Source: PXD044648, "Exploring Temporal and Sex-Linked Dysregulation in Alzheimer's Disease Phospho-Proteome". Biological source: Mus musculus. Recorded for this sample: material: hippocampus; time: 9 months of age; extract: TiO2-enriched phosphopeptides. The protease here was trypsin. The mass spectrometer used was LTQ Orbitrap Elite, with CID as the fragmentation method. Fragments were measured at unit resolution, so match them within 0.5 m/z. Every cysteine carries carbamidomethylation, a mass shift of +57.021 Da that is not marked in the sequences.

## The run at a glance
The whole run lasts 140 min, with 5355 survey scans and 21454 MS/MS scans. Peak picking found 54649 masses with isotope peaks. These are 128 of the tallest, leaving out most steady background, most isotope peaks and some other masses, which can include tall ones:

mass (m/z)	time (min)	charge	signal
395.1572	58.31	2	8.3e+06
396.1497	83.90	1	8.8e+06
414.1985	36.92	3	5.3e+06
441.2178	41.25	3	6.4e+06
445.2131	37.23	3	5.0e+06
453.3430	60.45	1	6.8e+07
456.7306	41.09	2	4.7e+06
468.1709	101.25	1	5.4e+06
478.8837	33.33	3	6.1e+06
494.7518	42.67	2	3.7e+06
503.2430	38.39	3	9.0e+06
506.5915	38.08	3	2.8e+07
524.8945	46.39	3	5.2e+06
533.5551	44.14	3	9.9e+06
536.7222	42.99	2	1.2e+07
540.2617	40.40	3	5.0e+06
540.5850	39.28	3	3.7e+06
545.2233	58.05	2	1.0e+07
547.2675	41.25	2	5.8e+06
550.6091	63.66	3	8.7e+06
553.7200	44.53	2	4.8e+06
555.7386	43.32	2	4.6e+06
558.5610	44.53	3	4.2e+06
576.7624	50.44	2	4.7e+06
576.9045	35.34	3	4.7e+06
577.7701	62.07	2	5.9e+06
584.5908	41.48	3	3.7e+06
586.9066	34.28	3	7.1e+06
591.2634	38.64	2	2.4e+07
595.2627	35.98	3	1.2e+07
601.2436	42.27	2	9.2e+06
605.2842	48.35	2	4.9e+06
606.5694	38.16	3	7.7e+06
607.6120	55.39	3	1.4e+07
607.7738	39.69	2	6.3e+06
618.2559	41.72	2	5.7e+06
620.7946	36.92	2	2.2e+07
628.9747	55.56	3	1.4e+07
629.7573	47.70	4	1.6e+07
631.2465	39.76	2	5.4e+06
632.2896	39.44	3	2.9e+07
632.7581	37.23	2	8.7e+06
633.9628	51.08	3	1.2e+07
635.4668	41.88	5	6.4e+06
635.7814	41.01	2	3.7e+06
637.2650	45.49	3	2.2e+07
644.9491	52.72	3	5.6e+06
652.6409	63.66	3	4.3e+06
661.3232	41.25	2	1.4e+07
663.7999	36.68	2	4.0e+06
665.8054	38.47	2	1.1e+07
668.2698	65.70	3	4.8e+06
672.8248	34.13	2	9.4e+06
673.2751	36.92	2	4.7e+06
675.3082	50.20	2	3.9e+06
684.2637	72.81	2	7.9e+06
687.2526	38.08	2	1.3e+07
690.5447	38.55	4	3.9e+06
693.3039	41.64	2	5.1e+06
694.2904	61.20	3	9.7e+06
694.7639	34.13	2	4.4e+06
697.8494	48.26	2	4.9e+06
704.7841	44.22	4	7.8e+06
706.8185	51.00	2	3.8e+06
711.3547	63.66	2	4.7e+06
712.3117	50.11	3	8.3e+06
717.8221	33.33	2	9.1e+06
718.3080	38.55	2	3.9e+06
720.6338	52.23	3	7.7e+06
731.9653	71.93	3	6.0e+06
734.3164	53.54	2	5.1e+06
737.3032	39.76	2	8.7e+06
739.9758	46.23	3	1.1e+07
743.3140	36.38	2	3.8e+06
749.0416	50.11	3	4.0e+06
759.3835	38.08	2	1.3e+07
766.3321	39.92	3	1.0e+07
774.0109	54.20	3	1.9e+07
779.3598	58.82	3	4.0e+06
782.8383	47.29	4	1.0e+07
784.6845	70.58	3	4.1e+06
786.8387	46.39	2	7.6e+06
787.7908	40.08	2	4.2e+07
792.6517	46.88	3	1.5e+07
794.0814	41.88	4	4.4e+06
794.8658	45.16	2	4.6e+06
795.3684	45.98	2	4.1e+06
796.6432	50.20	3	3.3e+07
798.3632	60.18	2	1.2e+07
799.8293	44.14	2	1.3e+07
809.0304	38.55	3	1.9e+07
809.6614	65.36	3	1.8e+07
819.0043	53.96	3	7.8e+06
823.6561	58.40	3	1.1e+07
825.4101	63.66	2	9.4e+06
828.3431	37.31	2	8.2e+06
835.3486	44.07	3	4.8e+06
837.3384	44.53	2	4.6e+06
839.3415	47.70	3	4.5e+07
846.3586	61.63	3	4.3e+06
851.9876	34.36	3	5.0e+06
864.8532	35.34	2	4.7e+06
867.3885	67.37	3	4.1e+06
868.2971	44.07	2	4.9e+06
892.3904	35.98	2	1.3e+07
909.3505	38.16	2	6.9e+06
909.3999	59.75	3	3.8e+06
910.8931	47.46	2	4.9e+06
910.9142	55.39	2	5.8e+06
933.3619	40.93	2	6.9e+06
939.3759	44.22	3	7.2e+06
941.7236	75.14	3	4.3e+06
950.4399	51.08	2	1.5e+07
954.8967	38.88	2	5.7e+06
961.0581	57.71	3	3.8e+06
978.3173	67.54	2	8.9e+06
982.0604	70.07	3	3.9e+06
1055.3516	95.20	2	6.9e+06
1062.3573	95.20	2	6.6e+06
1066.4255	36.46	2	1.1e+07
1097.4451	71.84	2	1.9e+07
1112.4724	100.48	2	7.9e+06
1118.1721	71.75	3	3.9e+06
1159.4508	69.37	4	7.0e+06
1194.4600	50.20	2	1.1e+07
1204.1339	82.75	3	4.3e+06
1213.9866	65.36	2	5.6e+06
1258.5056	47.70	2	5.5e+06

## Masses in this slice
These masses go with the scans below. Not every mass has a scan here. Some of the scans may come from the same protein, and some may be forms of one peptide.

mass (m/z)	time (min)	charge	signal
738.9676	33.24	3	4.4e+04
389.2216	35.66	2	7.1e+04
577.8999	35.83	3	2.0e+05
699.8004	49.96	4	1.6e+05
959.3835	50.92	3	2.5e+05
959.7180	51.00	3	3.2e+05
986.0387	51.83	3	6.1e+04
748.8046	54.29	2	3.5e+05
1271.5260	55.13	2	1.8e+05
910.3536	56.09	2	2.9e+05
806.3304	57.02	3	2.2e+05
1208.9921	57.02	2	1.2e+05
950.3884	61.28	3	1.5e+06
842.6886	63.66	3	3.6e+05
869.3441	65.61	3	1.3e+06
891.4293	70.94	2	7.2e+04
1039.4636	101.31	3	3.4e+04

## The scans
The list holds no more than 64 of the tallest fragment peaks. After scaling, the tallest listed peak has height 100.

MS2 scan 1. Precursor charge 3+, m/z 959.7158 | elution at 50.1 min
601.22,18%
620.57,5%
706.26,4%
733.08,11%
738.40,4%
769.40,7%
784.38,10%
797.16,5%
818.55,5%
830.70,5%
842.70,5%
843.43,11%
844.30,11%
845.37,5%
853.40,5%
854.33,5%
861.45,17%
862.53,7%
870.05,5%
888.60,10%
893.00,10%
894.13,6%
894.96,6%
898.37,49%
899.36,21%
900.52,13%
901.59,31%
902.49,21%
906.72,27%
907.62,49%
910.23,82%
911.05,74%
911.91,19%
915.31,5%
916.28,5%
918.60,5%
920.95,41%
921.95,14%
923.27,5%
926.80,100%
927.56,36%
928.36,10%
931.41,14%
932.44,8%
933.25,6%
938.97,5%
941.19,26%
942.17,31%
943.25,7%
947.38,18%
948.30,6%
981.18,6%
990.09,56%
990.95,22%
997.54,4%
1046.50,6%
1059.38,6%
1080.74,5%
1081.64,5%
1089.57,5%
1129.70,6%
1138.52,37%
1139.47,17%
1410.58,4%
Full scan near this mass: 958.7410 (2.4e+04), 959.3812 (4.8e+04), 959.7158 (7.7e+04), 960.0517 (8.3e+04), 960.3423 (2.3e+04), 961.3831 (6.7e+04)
Match: EAAEAEPAEPSS[+79.9663]PAAEAEGASASSTSS[+79.9663]PK with an M+1 precursor [40%]; else EAAEAEPAEPS[+79.9663]SPAAEAEGASASSTSS[+79.9663]PK with an M+1 precursor [15%]; else EAAEAEPAEPSS[+79.9663]PAAEAEGASASSTS[+79.9663]SPK with an M+1 precursor [10%]
From: Myristoylated alanine-rich C-kinase substrate (Marcks, P26645), if the peptide is right
Ion assignments for the leading candidate: 926.80 -> precursor-H3PO4(3+) | 990.09 -> y20(2+) | 898.37 -> b9 | 1138.52 -> y23(2+) | 941.19 -> y19(2+) or y20-H3PO4(2+) | 899.36 -> b9 M+1 | 601.22 -> b6 | 931.41 -> y9 | 844.30 -> y8 | 932.44 -> y9 M+1 | 769.40 -> b8 | 1059.38 -> y11 | 1089.57 -> y23-H3PO4(2+) | 845.37 -> y8 M+1

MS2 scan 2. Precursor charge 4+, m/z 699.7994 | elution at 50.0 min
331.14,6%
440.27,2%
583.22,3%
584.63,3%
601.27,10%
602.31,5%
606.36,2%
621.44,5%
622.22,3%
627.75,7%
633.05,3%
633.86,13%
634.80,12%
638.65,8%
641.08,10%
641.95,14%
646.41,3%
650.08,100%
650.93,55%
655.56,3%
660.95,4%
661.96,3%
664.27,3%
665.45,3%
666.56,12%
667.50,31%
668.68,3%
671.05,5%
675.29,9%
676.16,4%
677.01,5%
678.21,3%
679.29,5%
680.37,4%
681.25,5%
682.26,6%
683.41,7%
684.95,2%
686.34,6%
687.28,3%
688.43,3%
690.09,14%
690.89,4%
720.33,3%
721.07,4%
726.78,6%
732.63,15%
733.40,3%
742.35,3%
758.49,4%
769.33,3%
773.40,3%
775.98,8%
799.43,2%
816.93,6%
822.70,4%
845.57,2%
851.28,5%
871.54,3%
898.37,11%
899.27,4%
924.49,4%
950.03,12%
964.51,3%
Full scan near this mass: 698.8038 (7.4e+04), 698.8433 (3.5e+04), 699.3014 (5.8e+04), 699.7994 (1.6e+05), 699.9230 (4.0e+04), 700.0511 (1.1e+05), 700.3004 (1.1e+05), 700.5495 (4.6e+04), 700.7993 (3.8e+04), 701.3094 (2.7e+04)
Match: EAAEAEPAEPSS[+79.9663]PAAEAEGASASSTSSPK [45%]; else EAAEAEPAEPS[+79.9663]SPAAEAEGASASSTSSPK [10%]; else EAAEAEPAEPSSPAAEAEGASASS[+79.9663]TSSPK [10%]; else EAAEAEPAEPSSPAAEAEGASASSTSS[+79.9663]PK [5%]
From: Myristoylated alanine-rich C-kinase substrate (Marcks, P26645), if the peptide is right
Ion assignments for the leading candidate: 690.09 -> y15(2+) | 950.03 -> y20(2+) | 898.37 -> b9 | 601.27 -> b6 | 331.14 -> y3 | 602.31 -> b6 M+1 | 899.27 -> b9 M+1 | 769.33 -> b8 | 606.36 -> y6

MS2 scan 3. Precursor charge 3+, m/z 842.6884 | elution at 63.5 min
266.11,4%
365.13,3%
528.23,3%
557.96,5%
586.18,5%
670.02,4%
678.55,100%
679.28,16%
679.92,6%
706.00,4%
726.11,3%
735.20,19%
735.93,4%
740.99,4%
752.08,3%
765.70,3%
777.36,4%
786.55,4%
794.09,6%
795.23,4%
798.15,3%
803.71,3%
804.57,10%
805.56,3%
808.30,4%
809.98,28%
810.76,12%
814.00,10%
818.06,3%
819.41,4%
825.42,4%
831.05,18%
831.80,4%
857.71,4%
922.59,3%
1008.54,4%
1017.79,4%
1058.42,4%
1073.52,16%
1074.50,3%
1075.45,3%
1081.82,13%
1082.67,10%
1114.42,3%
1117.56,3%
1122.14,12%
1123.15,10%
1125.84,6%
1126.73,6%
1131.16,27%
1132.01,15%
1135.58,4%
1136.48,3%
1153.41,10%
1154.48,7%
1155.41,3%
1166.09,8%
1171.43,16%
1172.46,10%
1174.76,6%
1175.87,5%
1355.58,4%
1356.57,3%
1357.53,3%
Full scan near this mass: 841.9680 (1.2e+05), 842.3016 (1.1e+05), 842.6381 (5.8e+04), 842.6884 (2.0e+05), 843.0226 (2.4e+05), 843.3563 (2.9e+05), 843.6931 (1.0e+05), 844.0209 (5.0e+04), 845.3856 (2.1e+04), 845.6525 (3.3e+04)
Match: T[+79.9663]LSQSSESGTLPSGPPGHTMEVSC [30%]; else TLS[+79.9663]QSSESGTLPSGPPGHTMEVSC [30%]; else TLSQS[+79.9663]SESGTLPSGPPGHTMEVSC [25%]; else TLSQSS[+79.9663]ESGTLPSGPPGHTMEVSC [10%]
From: Protein NDRG2 (Ndrg2, Q9QYG0)
Ion assignments for the leading candidate: 678.55 -> y13(2+) or b13(2+) | 809.98 -> precursor-H3PO4(3+) | 1131.16 -> b22(2+) | 735.20 -> y14(2+) | 1171.43 -> y11 or b11 | 1081.82 -> b21(2+) or b22-H3PO4(2+) | 1122.14 -> b22-H2O(2+) | 1153.41 -> b11-H2O or y11-H2O | 814.00 -> y16(2+) | 1125.84 -> b23-H3PO4(2+) | 1174.76 -> b23(2+) | 1058.42 -> b10 | 266.11 -> y2 | 1114.42 -> y10 | 365.13 -> y3

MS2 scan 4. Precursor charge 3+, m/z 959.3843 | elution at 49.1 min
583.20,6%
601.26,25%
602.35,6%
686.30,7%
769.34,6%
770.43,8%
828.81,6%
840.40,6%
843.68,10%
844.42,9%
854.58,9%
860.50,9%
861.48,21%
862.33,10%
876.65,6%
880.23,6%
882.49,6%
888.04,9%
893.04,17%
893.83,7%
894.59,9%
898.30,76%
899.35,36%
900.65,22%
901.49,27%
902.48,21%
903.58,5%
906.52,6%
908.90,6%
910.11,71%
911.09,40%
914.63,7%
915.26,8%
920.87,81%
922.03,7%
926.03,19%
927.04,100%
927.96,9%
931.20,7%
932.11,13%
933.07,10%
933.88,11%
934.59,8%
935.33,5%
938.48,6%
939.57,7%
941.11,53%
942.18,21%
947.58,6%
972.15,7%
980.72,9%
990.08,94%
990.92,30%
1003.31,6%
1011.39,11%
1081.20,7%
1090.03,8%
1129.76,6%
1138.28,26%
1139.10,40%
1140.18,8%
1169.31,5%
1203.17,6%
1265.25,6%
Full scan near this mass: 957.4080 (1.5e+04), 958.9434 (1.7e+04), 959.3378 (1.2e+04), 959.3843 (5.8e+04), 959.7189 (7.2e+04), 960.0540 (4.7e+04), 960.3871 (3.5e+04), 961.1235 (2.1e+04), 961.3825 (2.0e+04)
Match: EAAEAEPAEPSS[+79.9663]PAAEAEGASASSTSS[+79.9663]PK [25%]; else EAAEAEPAEPSSPAAEAEGAS[+79.9663]ASSTSS[+79.9663]PK [15%]; else EAAEAEPAEPS[+79.9663]SPAAEAEGASASSTSS[+79.9663]PK [5%]; else EAAEAEPAEPSS[+79.9663]PAAEAEGASASSTS[+79.9663]SPK [5%]
From: Myristoylated alanine-rich C-kinase substrate (Marcks, P26645), if the peptide is right
Ion assignments for the leading candidate: 927.04 -> precursor-H3PO4(3+) | 990.08 -> y20(2+) | 898.30 -> b9 or y18(2+) | 941.11 -> y20-H3PO4(2+) or y19(2+) | 1138.28 -> y23(2+) | 601.26 -> b6 | 900.65 -> b18-H2O(2+) | 860.50 -> b18-H3PO4(2+) | 844.42 -> y8 | 1090.03 -> y22(2+) | 686.30 -> y6 | 1203.17 -> y24(2+) | 583.20 -> b6-H2O | 769.34 -> b8 | 602.35 -> b6 M+1

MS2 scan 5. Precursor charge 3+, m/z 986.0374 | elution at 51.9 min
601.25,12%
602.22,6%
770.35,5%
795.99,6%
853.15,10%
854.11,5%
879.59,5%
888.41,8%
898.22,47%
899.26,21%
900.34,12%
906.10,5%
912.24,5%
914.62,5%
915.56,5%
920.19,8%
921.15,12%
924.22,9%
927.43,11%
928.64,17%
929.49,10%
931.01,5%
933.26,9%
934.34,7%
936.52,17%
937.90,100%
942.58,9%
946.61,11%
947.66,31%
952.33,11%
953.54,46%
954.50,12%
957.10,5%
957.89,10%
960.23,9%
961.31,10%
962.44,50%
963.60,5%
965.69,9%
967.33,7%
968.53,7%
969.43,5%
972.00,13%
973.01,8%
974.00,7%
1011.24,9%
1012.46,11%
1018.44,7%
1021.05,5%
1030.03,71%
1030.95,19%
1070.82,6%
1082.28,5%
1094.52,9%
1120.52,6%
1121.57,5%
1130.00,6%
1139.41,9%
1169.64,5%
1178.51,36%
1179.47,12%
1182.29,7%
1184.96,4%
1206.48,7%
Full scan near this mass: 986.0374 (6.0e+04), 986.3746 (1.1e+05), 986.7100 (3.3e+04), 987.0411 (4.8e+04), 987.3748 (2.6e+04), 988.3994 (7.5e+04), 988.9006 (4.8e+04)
Match: EAAEAEPAEPSS[+79.9663]PAAEAEGAS[+79.9663]ASSTSS[+79.9663]PK [20%]; else EAAEAEPAEPSS[+79.9663]PAAEAEGASAS[+79.9663]STSS[+79.9663]PK [15%]; else EAAEAEPAEPSS[+79.9663]PAAEAEGASASS[+79.9663]TSS[+79.9663]PK [10%]; else EAAEAEPAEPSS[+79.9663]PAAEAEGASASSTS[+79.9663]S[+79.9663]PK [5%]
From: Myristoylated alanine-rich C-kinase substrate (Marcks, P26645), if the peptide is right
Ion assignments for the leading candidate: 937.90 -> y18(2+) or b19(2+) | 1030.03 -> y20(2+) | 898.22 -> b9 | 953.54 -> precursor-H3PO4(3+) | 1178.51 -> y23(2+) | 899.26 -> b9 M+1 | 601.25 -> b6 | 1011.24 -> y9 | 1139.41 -> y11 | 1094.52 -> y21(2+) | 795.99 -> b17-H3PO4(2+) | 602.22 -> b6 M+1 | 770.35 -> y15(2+)

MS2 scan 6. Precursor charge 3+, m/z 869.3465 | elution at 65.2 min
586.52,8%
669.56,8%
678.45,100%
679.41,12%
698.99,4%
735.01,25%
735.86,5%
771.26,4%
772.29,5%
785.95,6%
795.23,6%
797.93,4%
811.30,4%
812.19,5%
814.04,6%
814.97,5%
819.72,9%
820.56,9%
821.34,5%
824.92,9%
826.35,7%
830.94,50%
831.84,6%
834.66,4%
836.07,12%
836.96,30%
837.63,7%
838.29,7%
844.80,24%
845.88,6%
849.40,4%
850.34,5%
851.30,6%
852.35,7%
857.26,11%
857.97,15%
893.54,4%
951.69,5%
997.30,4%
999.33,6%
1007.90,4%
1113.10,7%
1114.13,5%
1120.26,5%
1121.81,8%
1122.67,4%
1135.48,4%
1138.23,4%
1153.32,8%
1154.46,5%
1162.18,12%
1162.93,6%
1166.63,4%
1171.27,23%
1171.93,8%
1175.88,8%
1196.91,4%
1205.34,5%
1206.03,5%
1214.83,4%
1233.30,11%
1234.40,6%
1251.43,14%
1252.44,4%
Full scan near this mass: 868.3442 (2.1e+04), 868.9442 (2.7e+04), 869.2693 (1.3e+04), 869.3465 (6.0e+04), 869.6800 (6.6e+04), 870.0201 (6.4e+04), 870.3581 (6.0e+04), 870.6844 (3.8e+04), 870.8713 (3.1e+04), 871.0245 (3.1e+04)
Match: TLS[+79.9663]QS[+79.9663]SESGTLPSGPPGHTMEVSC [25%]; else TLS[+79.9663]QSS[+79.9663]ESGTLPSGPPGHTMEVSC [20%]; else T[+79.9663]LSQS[+79.9663]SESGTLPSGPPGHTMEVSC [10%]; else T[+79.9663]LSQSS[+79.9663]ESGTLPSGPPGHTMEVSC [10%]
From: Protein NDRG2 (Ndrg2, Q9QYG0), if the peptide is right
Ion assignments for the leading candidate: 678.45 -> y13(2+) | 836.96 -> precursor-H3PO4(3+) | 735.01 -> y14(2+) | 1171.27 -> b22(2+) or y11 | 1251.43 -> b11 | 1162.18 -> b22-H2O(2+) | 857.26 -> y17(2+) | 1233.30 -> b11-H2O | 669.56 -> b13-H3PO4(2+) or y13-H2O(2+) | 1121.81 -> b21(2+) or b22-H3PO4(2+) | 814.04 -> y16(2+) | 1007.90 -> b20-H3PO4(2+) | 1138.23 -> b10 | 1252.44 -> b11 M+1

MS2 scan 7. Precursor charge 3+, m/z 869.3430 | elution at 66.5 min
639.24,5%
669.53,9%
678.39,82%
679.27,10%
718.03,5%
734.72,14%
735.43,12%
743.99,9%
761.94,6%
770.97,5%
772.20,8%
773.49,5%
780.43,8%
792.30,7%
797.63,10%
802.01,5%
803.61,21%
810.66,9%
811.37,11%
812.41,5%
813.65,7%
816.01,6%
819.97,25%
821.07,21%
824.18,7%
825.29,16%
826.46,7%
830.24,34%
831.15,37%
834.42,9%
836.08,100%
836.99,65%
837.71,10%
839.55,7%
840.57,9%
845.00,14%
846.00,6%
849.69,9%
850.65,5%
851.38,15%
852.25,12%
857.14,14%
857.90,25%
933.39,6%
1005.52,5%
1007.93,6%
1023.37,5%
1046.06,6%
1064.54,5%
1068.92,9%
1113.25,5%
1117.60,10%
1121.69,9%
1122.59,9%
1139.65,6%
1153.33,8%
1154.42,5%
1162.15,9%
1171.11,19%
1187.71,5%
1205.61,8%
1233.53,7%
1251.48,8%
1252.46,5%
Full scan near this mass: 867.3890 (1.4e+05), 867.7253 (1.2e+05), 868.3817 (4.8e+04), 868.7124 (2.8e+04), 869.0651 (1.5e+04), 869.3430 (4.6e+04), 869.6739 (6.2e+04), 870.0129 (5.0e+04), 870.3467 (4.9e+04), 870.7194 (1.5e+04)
Match: TLS[+79.9663]QSS[+79.9663]ESGTLPSGPPGHTMEVSC [15%]; else TLS[+79.9663]QS[+79.9663]SESGTLPSGPPGHTMEVSC [10%]; else T[+79.9663]LSQSS[+79.9663]ESGTLPSGPPGHTMEVSC [10%]; else T[+79.9663]LSQS[+79.9663]SESGTLPSGPPGHTMEVSC [10%]
From: Protein NDRG2 (Ndrg2, Q9QYG0), if the peptide is right
Ion assignments for the leading candidate: 678.39 -> y13(2+) | 1171.11 -> b22(2+) | 734.72 -> y14(2+) | 1162.15 -> b22-H2O(2+) | 669.53 -> b13-H3PO4(2+) or y13-H2O(2+) | 1121.69 -> b21(2+) | 1205.61 -> b23-H2O(2+) | 1251.48 -> b11 | 1233.53 -> b11-H2O | 1007.93 -> b20-H3PO4(2+) | 1252.46 -> b11 M+1 | 1005.52 -> y19(2+)

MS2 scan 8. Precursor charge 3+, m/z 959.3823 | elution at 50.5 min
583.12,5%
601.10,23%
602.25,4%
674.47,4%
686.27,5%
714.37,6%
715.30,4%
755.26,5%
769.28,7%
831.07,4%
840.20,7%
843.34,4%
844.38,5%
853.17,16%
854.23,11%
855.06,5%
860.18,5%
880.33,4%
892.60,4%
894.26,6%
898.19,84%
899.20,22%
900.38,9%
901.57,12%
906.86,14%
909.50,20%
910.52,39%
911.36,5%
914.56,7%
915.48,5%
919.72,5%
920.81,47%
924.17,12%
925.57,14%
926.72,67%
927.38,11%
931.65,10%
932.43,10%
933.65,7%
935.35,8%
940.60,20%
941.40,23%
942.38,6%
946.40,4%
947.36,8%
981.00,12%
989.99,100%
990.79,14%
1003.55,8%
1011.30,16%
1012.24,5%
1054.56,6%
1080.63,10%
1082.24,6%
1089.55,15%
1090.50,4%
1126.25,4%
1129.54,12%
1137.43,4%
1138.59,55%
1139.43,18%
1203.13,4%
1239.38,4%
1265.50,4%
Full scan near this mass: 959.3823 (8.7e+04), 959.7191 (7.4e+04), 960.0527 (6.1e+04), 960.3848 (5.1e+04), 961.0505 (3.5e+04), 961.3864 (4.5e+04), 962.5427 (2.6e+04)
Match: EAAEAEPAEPSS[+79.9663]PAAEAEGASASSTSS[+79.9663]PK [30%]; else EAAEAEPAEPSSPAAEAEGASAS[+79.9663]STSS[+79.9663]PK [15%]; else EAAEAEPAEPSSPAAEAEGASASS[+79.9663]TSS[+79.9663]PK [5%]; else EAAEAEPAEPSS[+79.9663]PAAEAEGASASSTS[+79.9663]SPK [5%]
From: Myristoylated alanine-rich C-kinase substrate (Marcks, P26645), if the peptide is right
Ion assignments for the leading candidate: 989.99 -> y20(2+) | 898.19 -> y18(2+) or b9 | 926.72 -> precursor-H3PO4(3+) | 1138.59 -> y23(2+) | 601.10 -> b6 | 941.40 -> y19(2+) | 909.50 -> b18(2+) | 1129.54 -> y23-H2O(2+) | 981.00 -> y20-H2O(2+) | 932.43 -> y19-H2O(2+) | 1003.55 -> b22-H3PO4(2+) | 769.28 -> b8 | 844.38 -> y8 | 686.27 -> y6 | 755.26 -> y7-H2O | 1203.13 -> y24(2+) | 892.60 -> y19-H3PO4(2+) | 602.25 -> b6 M+1 | 880.33 -> b9-H2O

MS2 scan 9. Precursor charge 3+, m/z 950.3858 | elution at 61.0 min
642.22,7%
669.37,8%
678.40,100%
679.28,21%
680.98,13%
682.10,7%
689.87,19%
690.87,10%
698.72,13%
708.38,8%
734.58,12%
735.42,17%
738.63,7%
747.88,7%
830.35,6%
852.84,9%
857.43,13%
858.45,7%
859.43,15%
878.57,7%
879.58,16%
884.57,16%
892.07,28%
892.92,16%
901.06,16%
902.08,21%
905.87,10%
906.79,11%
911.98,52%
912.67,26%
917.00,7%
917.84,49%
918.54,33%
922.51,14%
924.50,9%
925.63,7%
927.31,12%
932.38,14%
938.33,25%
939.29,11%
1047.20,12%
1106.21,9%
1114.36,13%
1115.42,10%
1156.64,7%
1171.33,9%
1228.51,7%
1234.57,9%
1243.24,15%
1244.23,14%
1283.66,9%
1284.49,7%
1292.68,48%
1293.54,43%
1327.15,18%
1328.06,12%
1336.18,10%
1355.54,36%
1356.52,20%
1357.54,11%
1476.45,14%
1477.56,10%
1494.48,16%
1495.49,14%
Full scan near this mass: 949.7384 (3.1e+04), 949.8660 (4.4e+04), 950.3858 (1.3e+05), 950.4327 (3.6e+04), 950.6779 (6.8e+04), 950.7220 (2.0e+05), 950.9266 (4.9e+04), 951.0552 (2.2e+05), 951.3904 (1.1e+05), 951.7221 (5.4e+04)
Match: S[+79.9663]RTLS[+79.9663]QSSESGTLPSGPPGHTMEVSC [10%]; else SRTLS[+79.9663]QS[+79.9663]SESGTLPSGPPGHTMEVSC [10%]; else S[+79.9663]RTLSQS[+79.9663]SESGTLPSGPPGHTMEVSC [5%]; else SRTLS[+79.9663]QSS[+79.9663]ESGTLPSGPPGHTMEVSC [5%]
From: Protein NDRG2 (Ndrg2, Q9QYG0), if the peptide is right
Ion assignments for the leading candidate: 678.40 -> y13(2+) | 917.84 -> precursor-H3PO4(3+) | 1292.68 -> b24(2+) | 1355.54 -> y13 | 1356.52 -> y13 M+1 | 1327.15 -> b25-H2O(2+) | 1494.48 -> b13 | 859.43 -> b16-H2O(2+) | 1243.24 -> b23(2+) | 1495.49 -> b13 M+1 | 1114.36 -> y10 | 857.43 -> y17(2+) | 698.72 -> b13-H3PO4(2+) | 1336.18 -> b25(2+) | 1115.42 -> y10 M+1 | 1171.33 -> y11 | 1283.66 -> b24-H2O(2+) or b12-H3PO4 | 708.38 -> y6-H2O | 1156.64 -> y22(2+) | 642.22 -> b12-H3PO4(2+)

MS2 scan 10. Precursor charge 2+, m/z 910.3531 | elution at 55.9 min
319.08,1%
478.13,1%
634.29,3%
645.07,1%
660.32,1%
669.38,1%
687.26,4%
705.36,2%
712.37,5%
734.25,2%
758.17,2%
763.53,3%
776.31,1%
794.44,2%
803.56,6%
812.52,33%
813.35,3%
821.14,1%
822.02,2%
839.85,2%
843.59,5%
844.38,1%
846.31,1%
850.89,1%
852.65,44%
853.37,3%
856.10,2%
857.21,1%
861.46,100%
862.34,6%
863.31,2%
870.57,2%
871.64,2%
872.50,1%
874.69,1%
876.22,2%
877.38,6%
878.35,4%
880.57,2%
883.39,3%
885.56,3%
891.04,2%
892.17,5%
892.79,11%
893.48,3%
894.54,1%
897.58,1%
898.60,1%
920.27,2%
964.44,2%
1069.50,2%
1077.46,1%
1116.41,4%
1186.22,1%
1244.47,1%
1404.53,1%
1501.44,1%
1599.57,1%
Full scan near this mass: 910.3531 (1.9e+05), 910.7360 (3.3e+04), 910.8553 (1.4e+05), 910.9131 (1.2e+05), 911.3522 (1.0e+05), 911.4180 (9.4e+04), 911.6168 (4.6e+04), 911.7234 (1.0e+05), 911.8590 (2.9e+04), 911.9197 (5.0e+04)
Match: unknown

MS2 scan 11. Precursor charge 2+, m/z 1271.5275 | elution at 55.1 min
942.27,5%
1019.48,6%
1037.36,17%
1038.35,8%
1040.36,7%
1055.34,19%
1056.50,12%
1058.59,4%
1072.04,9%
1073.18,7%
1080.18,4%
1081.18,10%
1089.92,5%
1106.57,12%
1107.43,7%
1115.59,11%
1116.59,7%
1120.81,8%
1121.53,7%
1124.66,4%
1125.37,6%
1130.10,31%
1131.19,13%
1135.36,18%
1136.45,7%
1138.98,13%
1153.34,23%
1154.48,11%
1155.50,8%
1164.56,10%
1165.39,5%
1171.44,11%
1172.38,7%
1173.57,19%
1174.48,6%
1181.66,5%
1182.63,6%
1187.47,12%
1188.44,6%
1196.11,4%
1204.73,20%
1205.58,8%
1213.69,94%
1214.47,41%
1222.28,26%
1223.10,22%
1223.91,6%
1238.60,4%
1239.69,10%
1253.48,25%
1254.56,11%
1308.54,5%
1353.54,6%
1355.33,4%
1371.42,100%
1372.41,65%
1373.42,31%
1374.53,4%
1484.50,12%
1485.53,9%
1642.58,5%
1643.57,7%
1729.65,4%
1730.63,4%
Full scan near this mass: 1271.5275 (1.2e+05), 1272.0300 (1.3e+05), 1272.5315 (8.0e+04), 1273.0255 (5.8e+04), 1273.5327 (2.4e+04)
Match: TLSQS[+79.9663]SESGTLPSGPPGHTM[+15.9949]EVSC [40%]; else TLSQSS[+79.9663]ESGTLPSGPPGHTM[+15.9949]EVSC [35%]; else TLS[+79.9663]QSSESGTLPSGPPGHTM[+15.9949]EVSC [10%]; else TLSQSSES[+79.9663]GTLPSGPPGHTM[+15.9949]EVSC [10%]
From: Protein NDRG2 (Ndrg2, Q9QYG0)
Ion assignments for the leading candidate: 1371.42 -> y13 | 1372.41 -> y13 M+1 | 1130.10 -> y10 | 1222.28 -> precursor-H3PO4(2+) | 1153.34 -> b11-H2O | 1131.19 -> y10 M+1 | 1138.98 -> b22(2+) | 1187.47 -> y11 | 1484.50 -> y14 | 1115.59 -> y22-H3PO4(2+) | 1171.44 -> b11 | 1164.56 -> y22(2+) | 1485.53 -> y14 M+1 | 1072.04 -> y21-H3PO4(2+) | 1120.81 -> y21(2+) | 1172.38 -> b11 M+1 | 1188.44 -> y11 M+1 | 1353.54 -> y13-H2O | 1642.58 -> y16 | 1729.65 -> y17 | 1355.33 -> b13 | 1730.63 -> y17 M+1

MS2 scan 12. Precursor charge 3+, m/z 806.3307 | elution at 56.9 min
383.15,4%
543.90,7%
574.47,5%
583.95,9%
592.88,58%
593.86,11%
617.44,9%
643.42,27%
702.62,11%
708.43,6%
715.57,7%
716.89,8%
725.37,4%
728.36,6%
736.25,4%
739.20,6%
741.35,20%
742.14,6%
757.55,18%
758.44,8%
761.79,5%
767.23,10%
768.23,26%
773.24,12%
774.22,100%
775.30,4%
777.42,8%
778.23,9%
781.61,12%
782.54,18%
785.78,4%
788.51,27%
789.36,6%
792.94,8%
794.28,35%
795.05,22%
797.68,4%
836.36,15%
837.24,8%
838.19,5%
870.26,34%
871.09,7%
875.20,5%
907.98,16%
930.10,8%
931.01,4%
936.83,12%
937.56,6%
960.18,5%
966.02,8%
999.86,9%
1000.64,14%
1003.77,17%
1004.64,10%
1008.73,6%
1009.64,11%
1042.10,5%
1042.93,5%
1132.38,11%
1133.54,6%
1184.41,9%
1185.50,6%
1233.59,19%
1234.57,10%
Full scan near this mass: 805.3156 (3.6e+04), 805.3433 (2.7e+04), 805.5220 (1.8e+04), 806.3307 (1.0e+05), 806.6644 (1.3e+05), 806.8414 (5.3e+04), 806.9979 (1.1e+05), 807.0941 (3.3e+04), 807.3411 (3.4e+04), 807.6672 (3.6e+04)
Match: EPSSPGTDDVFTPGSSDS[+79.9663]PSSQR [85%]; else EPSSPGTDDVFTPGSSDSPS[+79.9663]SQR [5%]; else EPSSPGTDDVFTPGSSDSPSS[+79.9663]QR [5%]
From: Sodium/hydrogen exchanger 1 (Slc9a1, Q61165)
Ion assignments for the leading candidate: 592.88 -> y11(2+) | 643.42 -> y12(2+) or y6-H3PO4 | 741.35 -> y6 | 1233.59 -> b12 | 757.55 -> y14-H2O(2+) | 1003.77 -> y20-H3PO4(2+) | 781.61 -> b16(2+) | 1132.38 -> b11 | 1234.57 -> b12 M+1 | 617.44 -> b12(2+) | 583.95 -> y11-H2O(2+) | 1184.41 -> y11 | 716.89 -> y13(2+) | 543.90 -> y11-H3PO4(2+) | 1185.50 -> y11 M+1 | 1133.54 -> b11 M+1 | 960.18 -> y19-H3PO4(2+) | 574.47 -> y5 | 383.15 -> b4-H2O

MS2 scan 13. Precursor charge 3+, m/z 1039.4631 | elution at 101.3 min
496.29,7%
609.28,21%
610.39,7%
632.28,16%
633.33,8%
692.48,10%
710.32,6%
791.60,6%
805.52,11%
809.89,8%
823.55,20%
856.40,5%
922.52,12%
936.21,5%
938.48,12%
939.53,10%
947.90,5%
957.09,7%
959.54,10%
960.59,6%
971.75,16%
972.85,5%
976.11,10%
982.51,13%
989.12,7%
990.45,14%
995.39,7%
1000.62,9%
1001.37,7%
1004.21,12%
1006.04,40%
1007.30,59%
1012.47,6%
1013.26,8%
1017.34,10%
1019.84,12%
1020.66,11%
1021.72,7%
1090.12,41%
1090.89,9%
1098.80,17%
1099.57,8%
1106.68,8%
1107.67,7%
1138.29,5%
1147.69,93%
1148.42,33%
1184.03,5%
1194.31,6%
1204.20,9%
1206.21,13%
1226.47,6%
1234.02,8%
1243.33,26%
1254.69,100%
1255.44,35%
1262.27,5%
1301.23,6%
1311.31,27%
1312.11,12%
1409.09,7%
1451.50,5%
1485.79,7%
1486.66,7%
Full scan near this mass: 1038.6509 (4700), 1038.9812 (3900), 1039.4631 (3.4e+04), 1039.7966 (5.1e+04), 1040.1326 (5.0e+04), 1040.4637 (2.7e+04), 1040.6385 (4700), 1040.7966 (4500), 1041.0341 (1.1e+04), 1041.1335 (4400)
Match: ADLPVITIDPAS[+79.9663]PQS[+79.9663]PES[+79.9663]VDLVNEELK [90%]
From: Sodium/hydrogen exchanger 1 (Slc9a1, Q61165)
Ion assignments: 1254.69 -> y21(2+) | 1147.69 -> y19(2+) | 1007.30 -> precursor-H3PO4(3+) | 1090.12 -> y18(2+) | 1006.04 -> y16(2+) | 1255.44 -> b12-H2O | 1311.31 -> y22(2+) | 1243.33 -> b22(2+) | 609.28 -> b6 | 823.55 -> b8 | 632.28 -> y5 | 922.52 -> y15(2+) | 938.48 -> b9 | 805.52 -> b8-H2O | 959.54 -> y8 | 692.48 -> b7-H2O | 1204.20 -> y20(2+) | 809.89 -> y13(2+) | 1106.68 -> b11 | 633.33 -> y5 M+1 | 1234.02 -> b22-H2O(2+) | 610.39 -> b6 M+1 | 957.09 -> y16-H3PO4(2+) | 1485.79 -> b26(2+) | 1409.09 -> y24(2+) | 496.29 -> b5 | 1194.31 -> b22-H3PO4(2+) | 710.32 -> b7 | 960.59 -> y8 M+1 | 1451.50 -> y12 | 1262.27 -> y22-H3PO4(2+)

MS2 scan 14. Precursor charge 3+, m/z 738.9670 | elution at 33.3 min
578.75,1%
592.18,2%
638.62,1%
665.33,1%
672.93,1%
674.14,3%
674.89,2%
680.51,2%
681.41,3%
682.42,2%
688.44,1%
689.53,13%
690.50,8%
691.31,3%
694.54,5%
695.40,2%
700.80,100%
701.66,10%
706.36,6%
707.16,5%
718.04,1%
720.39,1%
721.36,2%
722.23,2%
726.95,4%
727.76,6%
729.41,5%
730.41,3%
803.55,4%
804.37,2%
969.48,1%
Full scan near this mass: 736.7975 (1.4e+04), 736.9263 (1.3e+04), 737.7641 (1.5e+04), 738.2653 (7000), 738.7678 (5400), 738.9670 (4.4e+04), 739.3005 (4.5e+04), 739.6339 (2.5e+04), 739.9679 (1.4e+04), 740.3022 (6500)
Match: QAS[+79.9663]DKEERPSQGDDSENSR [45%]; else QASDKEERPS[+79.9663]QGDDSENSR [5%]
From: Afadin (Afdn, Q9QZQ1), if the peptide is right
Ion assignments for the leading candidate: 722.23 -> b6-NH3

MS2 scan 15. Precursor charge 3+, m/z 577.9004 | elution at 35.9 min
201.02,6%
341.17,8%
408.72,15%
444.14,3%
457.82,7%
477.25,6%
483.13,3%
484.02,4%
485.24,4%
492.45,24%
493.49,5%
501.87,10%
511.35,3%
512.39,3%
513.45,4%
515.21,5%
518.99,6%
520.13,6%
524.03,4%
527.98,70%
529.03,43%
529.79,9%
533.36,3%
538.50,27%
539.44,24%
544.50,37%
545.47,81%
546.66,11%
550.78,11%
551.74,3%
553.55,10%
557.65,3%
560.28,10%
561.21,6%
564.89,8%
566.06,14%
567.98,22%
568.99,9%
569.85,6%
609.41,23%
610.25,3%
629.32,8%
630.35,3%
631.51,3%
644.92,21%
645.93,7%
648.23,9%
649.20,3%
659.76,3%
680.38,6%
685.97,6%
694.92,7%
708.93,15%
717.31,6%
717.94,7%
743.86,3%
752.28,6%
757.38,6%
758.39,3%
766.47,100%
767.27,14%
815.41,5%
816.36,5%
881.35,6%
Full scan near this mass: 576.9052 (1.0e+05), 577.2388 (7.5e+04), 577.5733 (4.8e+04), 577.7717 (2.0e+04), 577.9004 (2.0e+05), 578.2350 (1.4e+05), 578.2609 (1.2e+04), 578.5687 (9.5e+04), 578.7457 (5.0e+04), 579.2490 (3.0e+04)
Match: AEDGAAPS[+79.9663]PSSET[+79.9663]PKK [60%]; else AEDGAAPS[+79.9663]PSS[+79.9663]ETPKK [20%]; else AEDGAAPS[+79.9663]PS[+79.9663]SETPKK [15%]
From: Myristoylated alanine-rich C-kinase substrate (Marcks, P26645)
Ion assignments for the leading candidate: 766.47 -> y14(2+) | 545.47 -> precursor-H3PO4(3+) | 609.41 -> y10(2+) | 644.92 -> y11(2+) | 708.93 -> y13(2+) | 560.28 -> y10-H3PO4(2+) | 341.17 -> b8-H3PO4(2+) | 201.02 -> b2 | 717.31 -> y14-H3PO4(2+) | 515.21 -> b6 | 444.14 -> b5 | 659.76 -> y13-H3PO4(2+)

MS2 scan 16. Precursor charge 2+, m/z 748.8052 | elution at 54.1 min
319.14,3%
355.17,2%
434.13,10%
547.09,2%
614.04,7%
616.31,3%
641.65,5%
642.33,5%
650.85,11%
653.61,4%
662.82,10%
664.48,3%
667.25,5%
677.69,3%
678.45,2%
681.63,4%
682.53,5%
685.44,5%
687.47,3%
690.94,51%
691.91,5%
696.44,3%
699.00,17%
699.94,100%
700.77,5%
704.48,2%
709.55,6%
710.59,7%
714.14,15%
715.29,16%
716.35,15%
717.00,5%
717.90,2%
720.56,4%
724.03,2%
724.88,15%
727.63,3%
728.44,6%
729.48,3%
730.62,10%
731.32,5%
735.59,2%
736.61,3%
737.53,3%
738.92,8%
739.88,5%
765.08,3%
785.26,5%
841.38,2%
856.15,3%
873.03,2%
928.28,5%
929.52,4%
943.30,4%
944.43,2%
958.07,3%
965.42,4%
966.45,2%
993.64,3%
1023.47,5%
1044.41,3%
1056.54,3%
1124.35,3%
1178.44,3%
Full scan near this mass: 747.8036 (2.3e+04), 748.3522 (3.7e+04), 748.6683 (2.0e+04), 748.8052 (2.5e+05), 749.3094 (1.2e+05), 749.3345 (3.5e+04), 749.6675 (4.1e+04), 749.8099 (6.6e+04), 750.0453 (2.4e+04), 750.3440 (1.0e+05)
Match: TAS[+79.9663]LTSAAS[+79.9663]IDGSR [55%]; else TASLTS[+79.9663]AAS[+79.9663]IDGSR [15%]; else T[+79.9663]ASLTSAAS[+79.9663]IDGSR [15%]; else TASLT[+79.9663]SAAS[+79.9663]IDGSR [10%]
From: Protein NDRG2 (Ndrg2, Q9QYG0)
Ion assignments for the leading candidate: 699.94 -> precursor-H3PO4(2+) | 714.14 -> y6 | 662.82 -> y12(2+) | 434.13 -> y4 | 785.26 -> y7 | 685.44 -> b8-H3PO4 | 965.42 -> b10-H3PO4 | 943.30 -> y9 | 319.14 -> y3 | 1178.44 -> b11 | 1044.41 -> y10 | 616.31 -> y6-H3PO4 | 547.09 -> y5 | 944.43 -> y9 M+1 | 966.45 -> b10-H3PO4 M+1 | 355.17 -> b4-H3PO4

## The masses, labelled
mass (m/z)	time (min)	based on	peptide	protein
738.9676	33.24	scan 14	QAS[+79.9663]DKEERPSQGDDSENSR (only a guess)	Afdn, if the peptide is right
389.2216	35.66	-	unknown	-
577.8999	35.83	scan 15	AEDGAAPS[+79.9663]PSSET[+79.9663]PKK (site uncertain)	Marcks
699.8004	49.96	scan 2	EAAEAEPAEPSS[+79.9663]PAAEAEGASASSTSSPK (only a guess)	Marcks, if the peptide is right
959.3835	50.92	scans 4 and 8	EAAEAEPAEPSS[+79.9663]PAAEAEGASASSTSS[+79.9663]PK (only a guess)	Marcks, if the peptide is right
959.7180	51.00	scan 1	EAAEAEPAEPSS[+79.9663]PAAEAEGASASSTSS[+79.9663]PK with an M+1 precursor (only a guess)	Marcks, if the peptide is right
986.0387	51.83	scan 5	EAAEAEPAEPSS[+79.9663]PAAEAEGAS[+79.9663]ASSTSS[+79.9663]PK (only a guess)	Marcks, if the peptide is right
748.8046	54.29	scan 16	TAS[+79.9663]LTSAAS[+79.9663]IDGSR (site uncertain)	Ndrg2
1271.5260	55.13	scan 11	TLSQS[+79.9663]SESGTLPSGPPGHTM[+15.9949]EVSC (site uncertain)	Ndrg2
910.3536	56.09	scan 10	unknown	-
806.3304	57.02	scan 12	EPSSPGTDDVFTPGSSDS[+79.9663]PSSQR (site uncertain)	Slc9a1
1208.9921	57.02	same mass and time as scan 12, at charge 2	EPSSPGTDDVFTPGSSDS[+79.9663]PSSQR (site uncertain)	Slc9a1
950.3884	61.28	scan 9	S[+79.9663]RTLS[+79.9663]QSSESGTLPSGPPGHTMEVSC (only a guess)	Ndrg2, if the peptide is right
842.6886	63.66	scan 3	T[+79.9663]LSQSSESGTLPSGPPGHTMEVSC (site uncertain)	Ndrg2
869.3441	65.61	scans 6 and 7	TLS[+79.9663]QS[+79.9663]SESGTLPSGPPGHTMEVSC (only a guess)	Ndrg2, if the peptide is right
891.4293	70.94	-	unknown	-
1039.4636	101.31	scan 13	ADLPVITIDPAS[+79.9663]PQS[+79.9663]PES[+79.9663]VDLVNEELK	Slc9a1

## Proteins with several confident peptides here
- Scans 3, 11 and 16: 2 peptides of Protein NDRG2 (Ndrg2, Q9QYG0). These scans cover residues 330-343 and 348-371 of its 371 residues. Scans 6, 7 and 9 may belong here too.
- Scans 12 and 13: 2 peptides of Sodium/hydrogen exchanger 1 (Slc9a1, Q61165). These scans cover residues 716-742 and 773-795 of its 820 residues.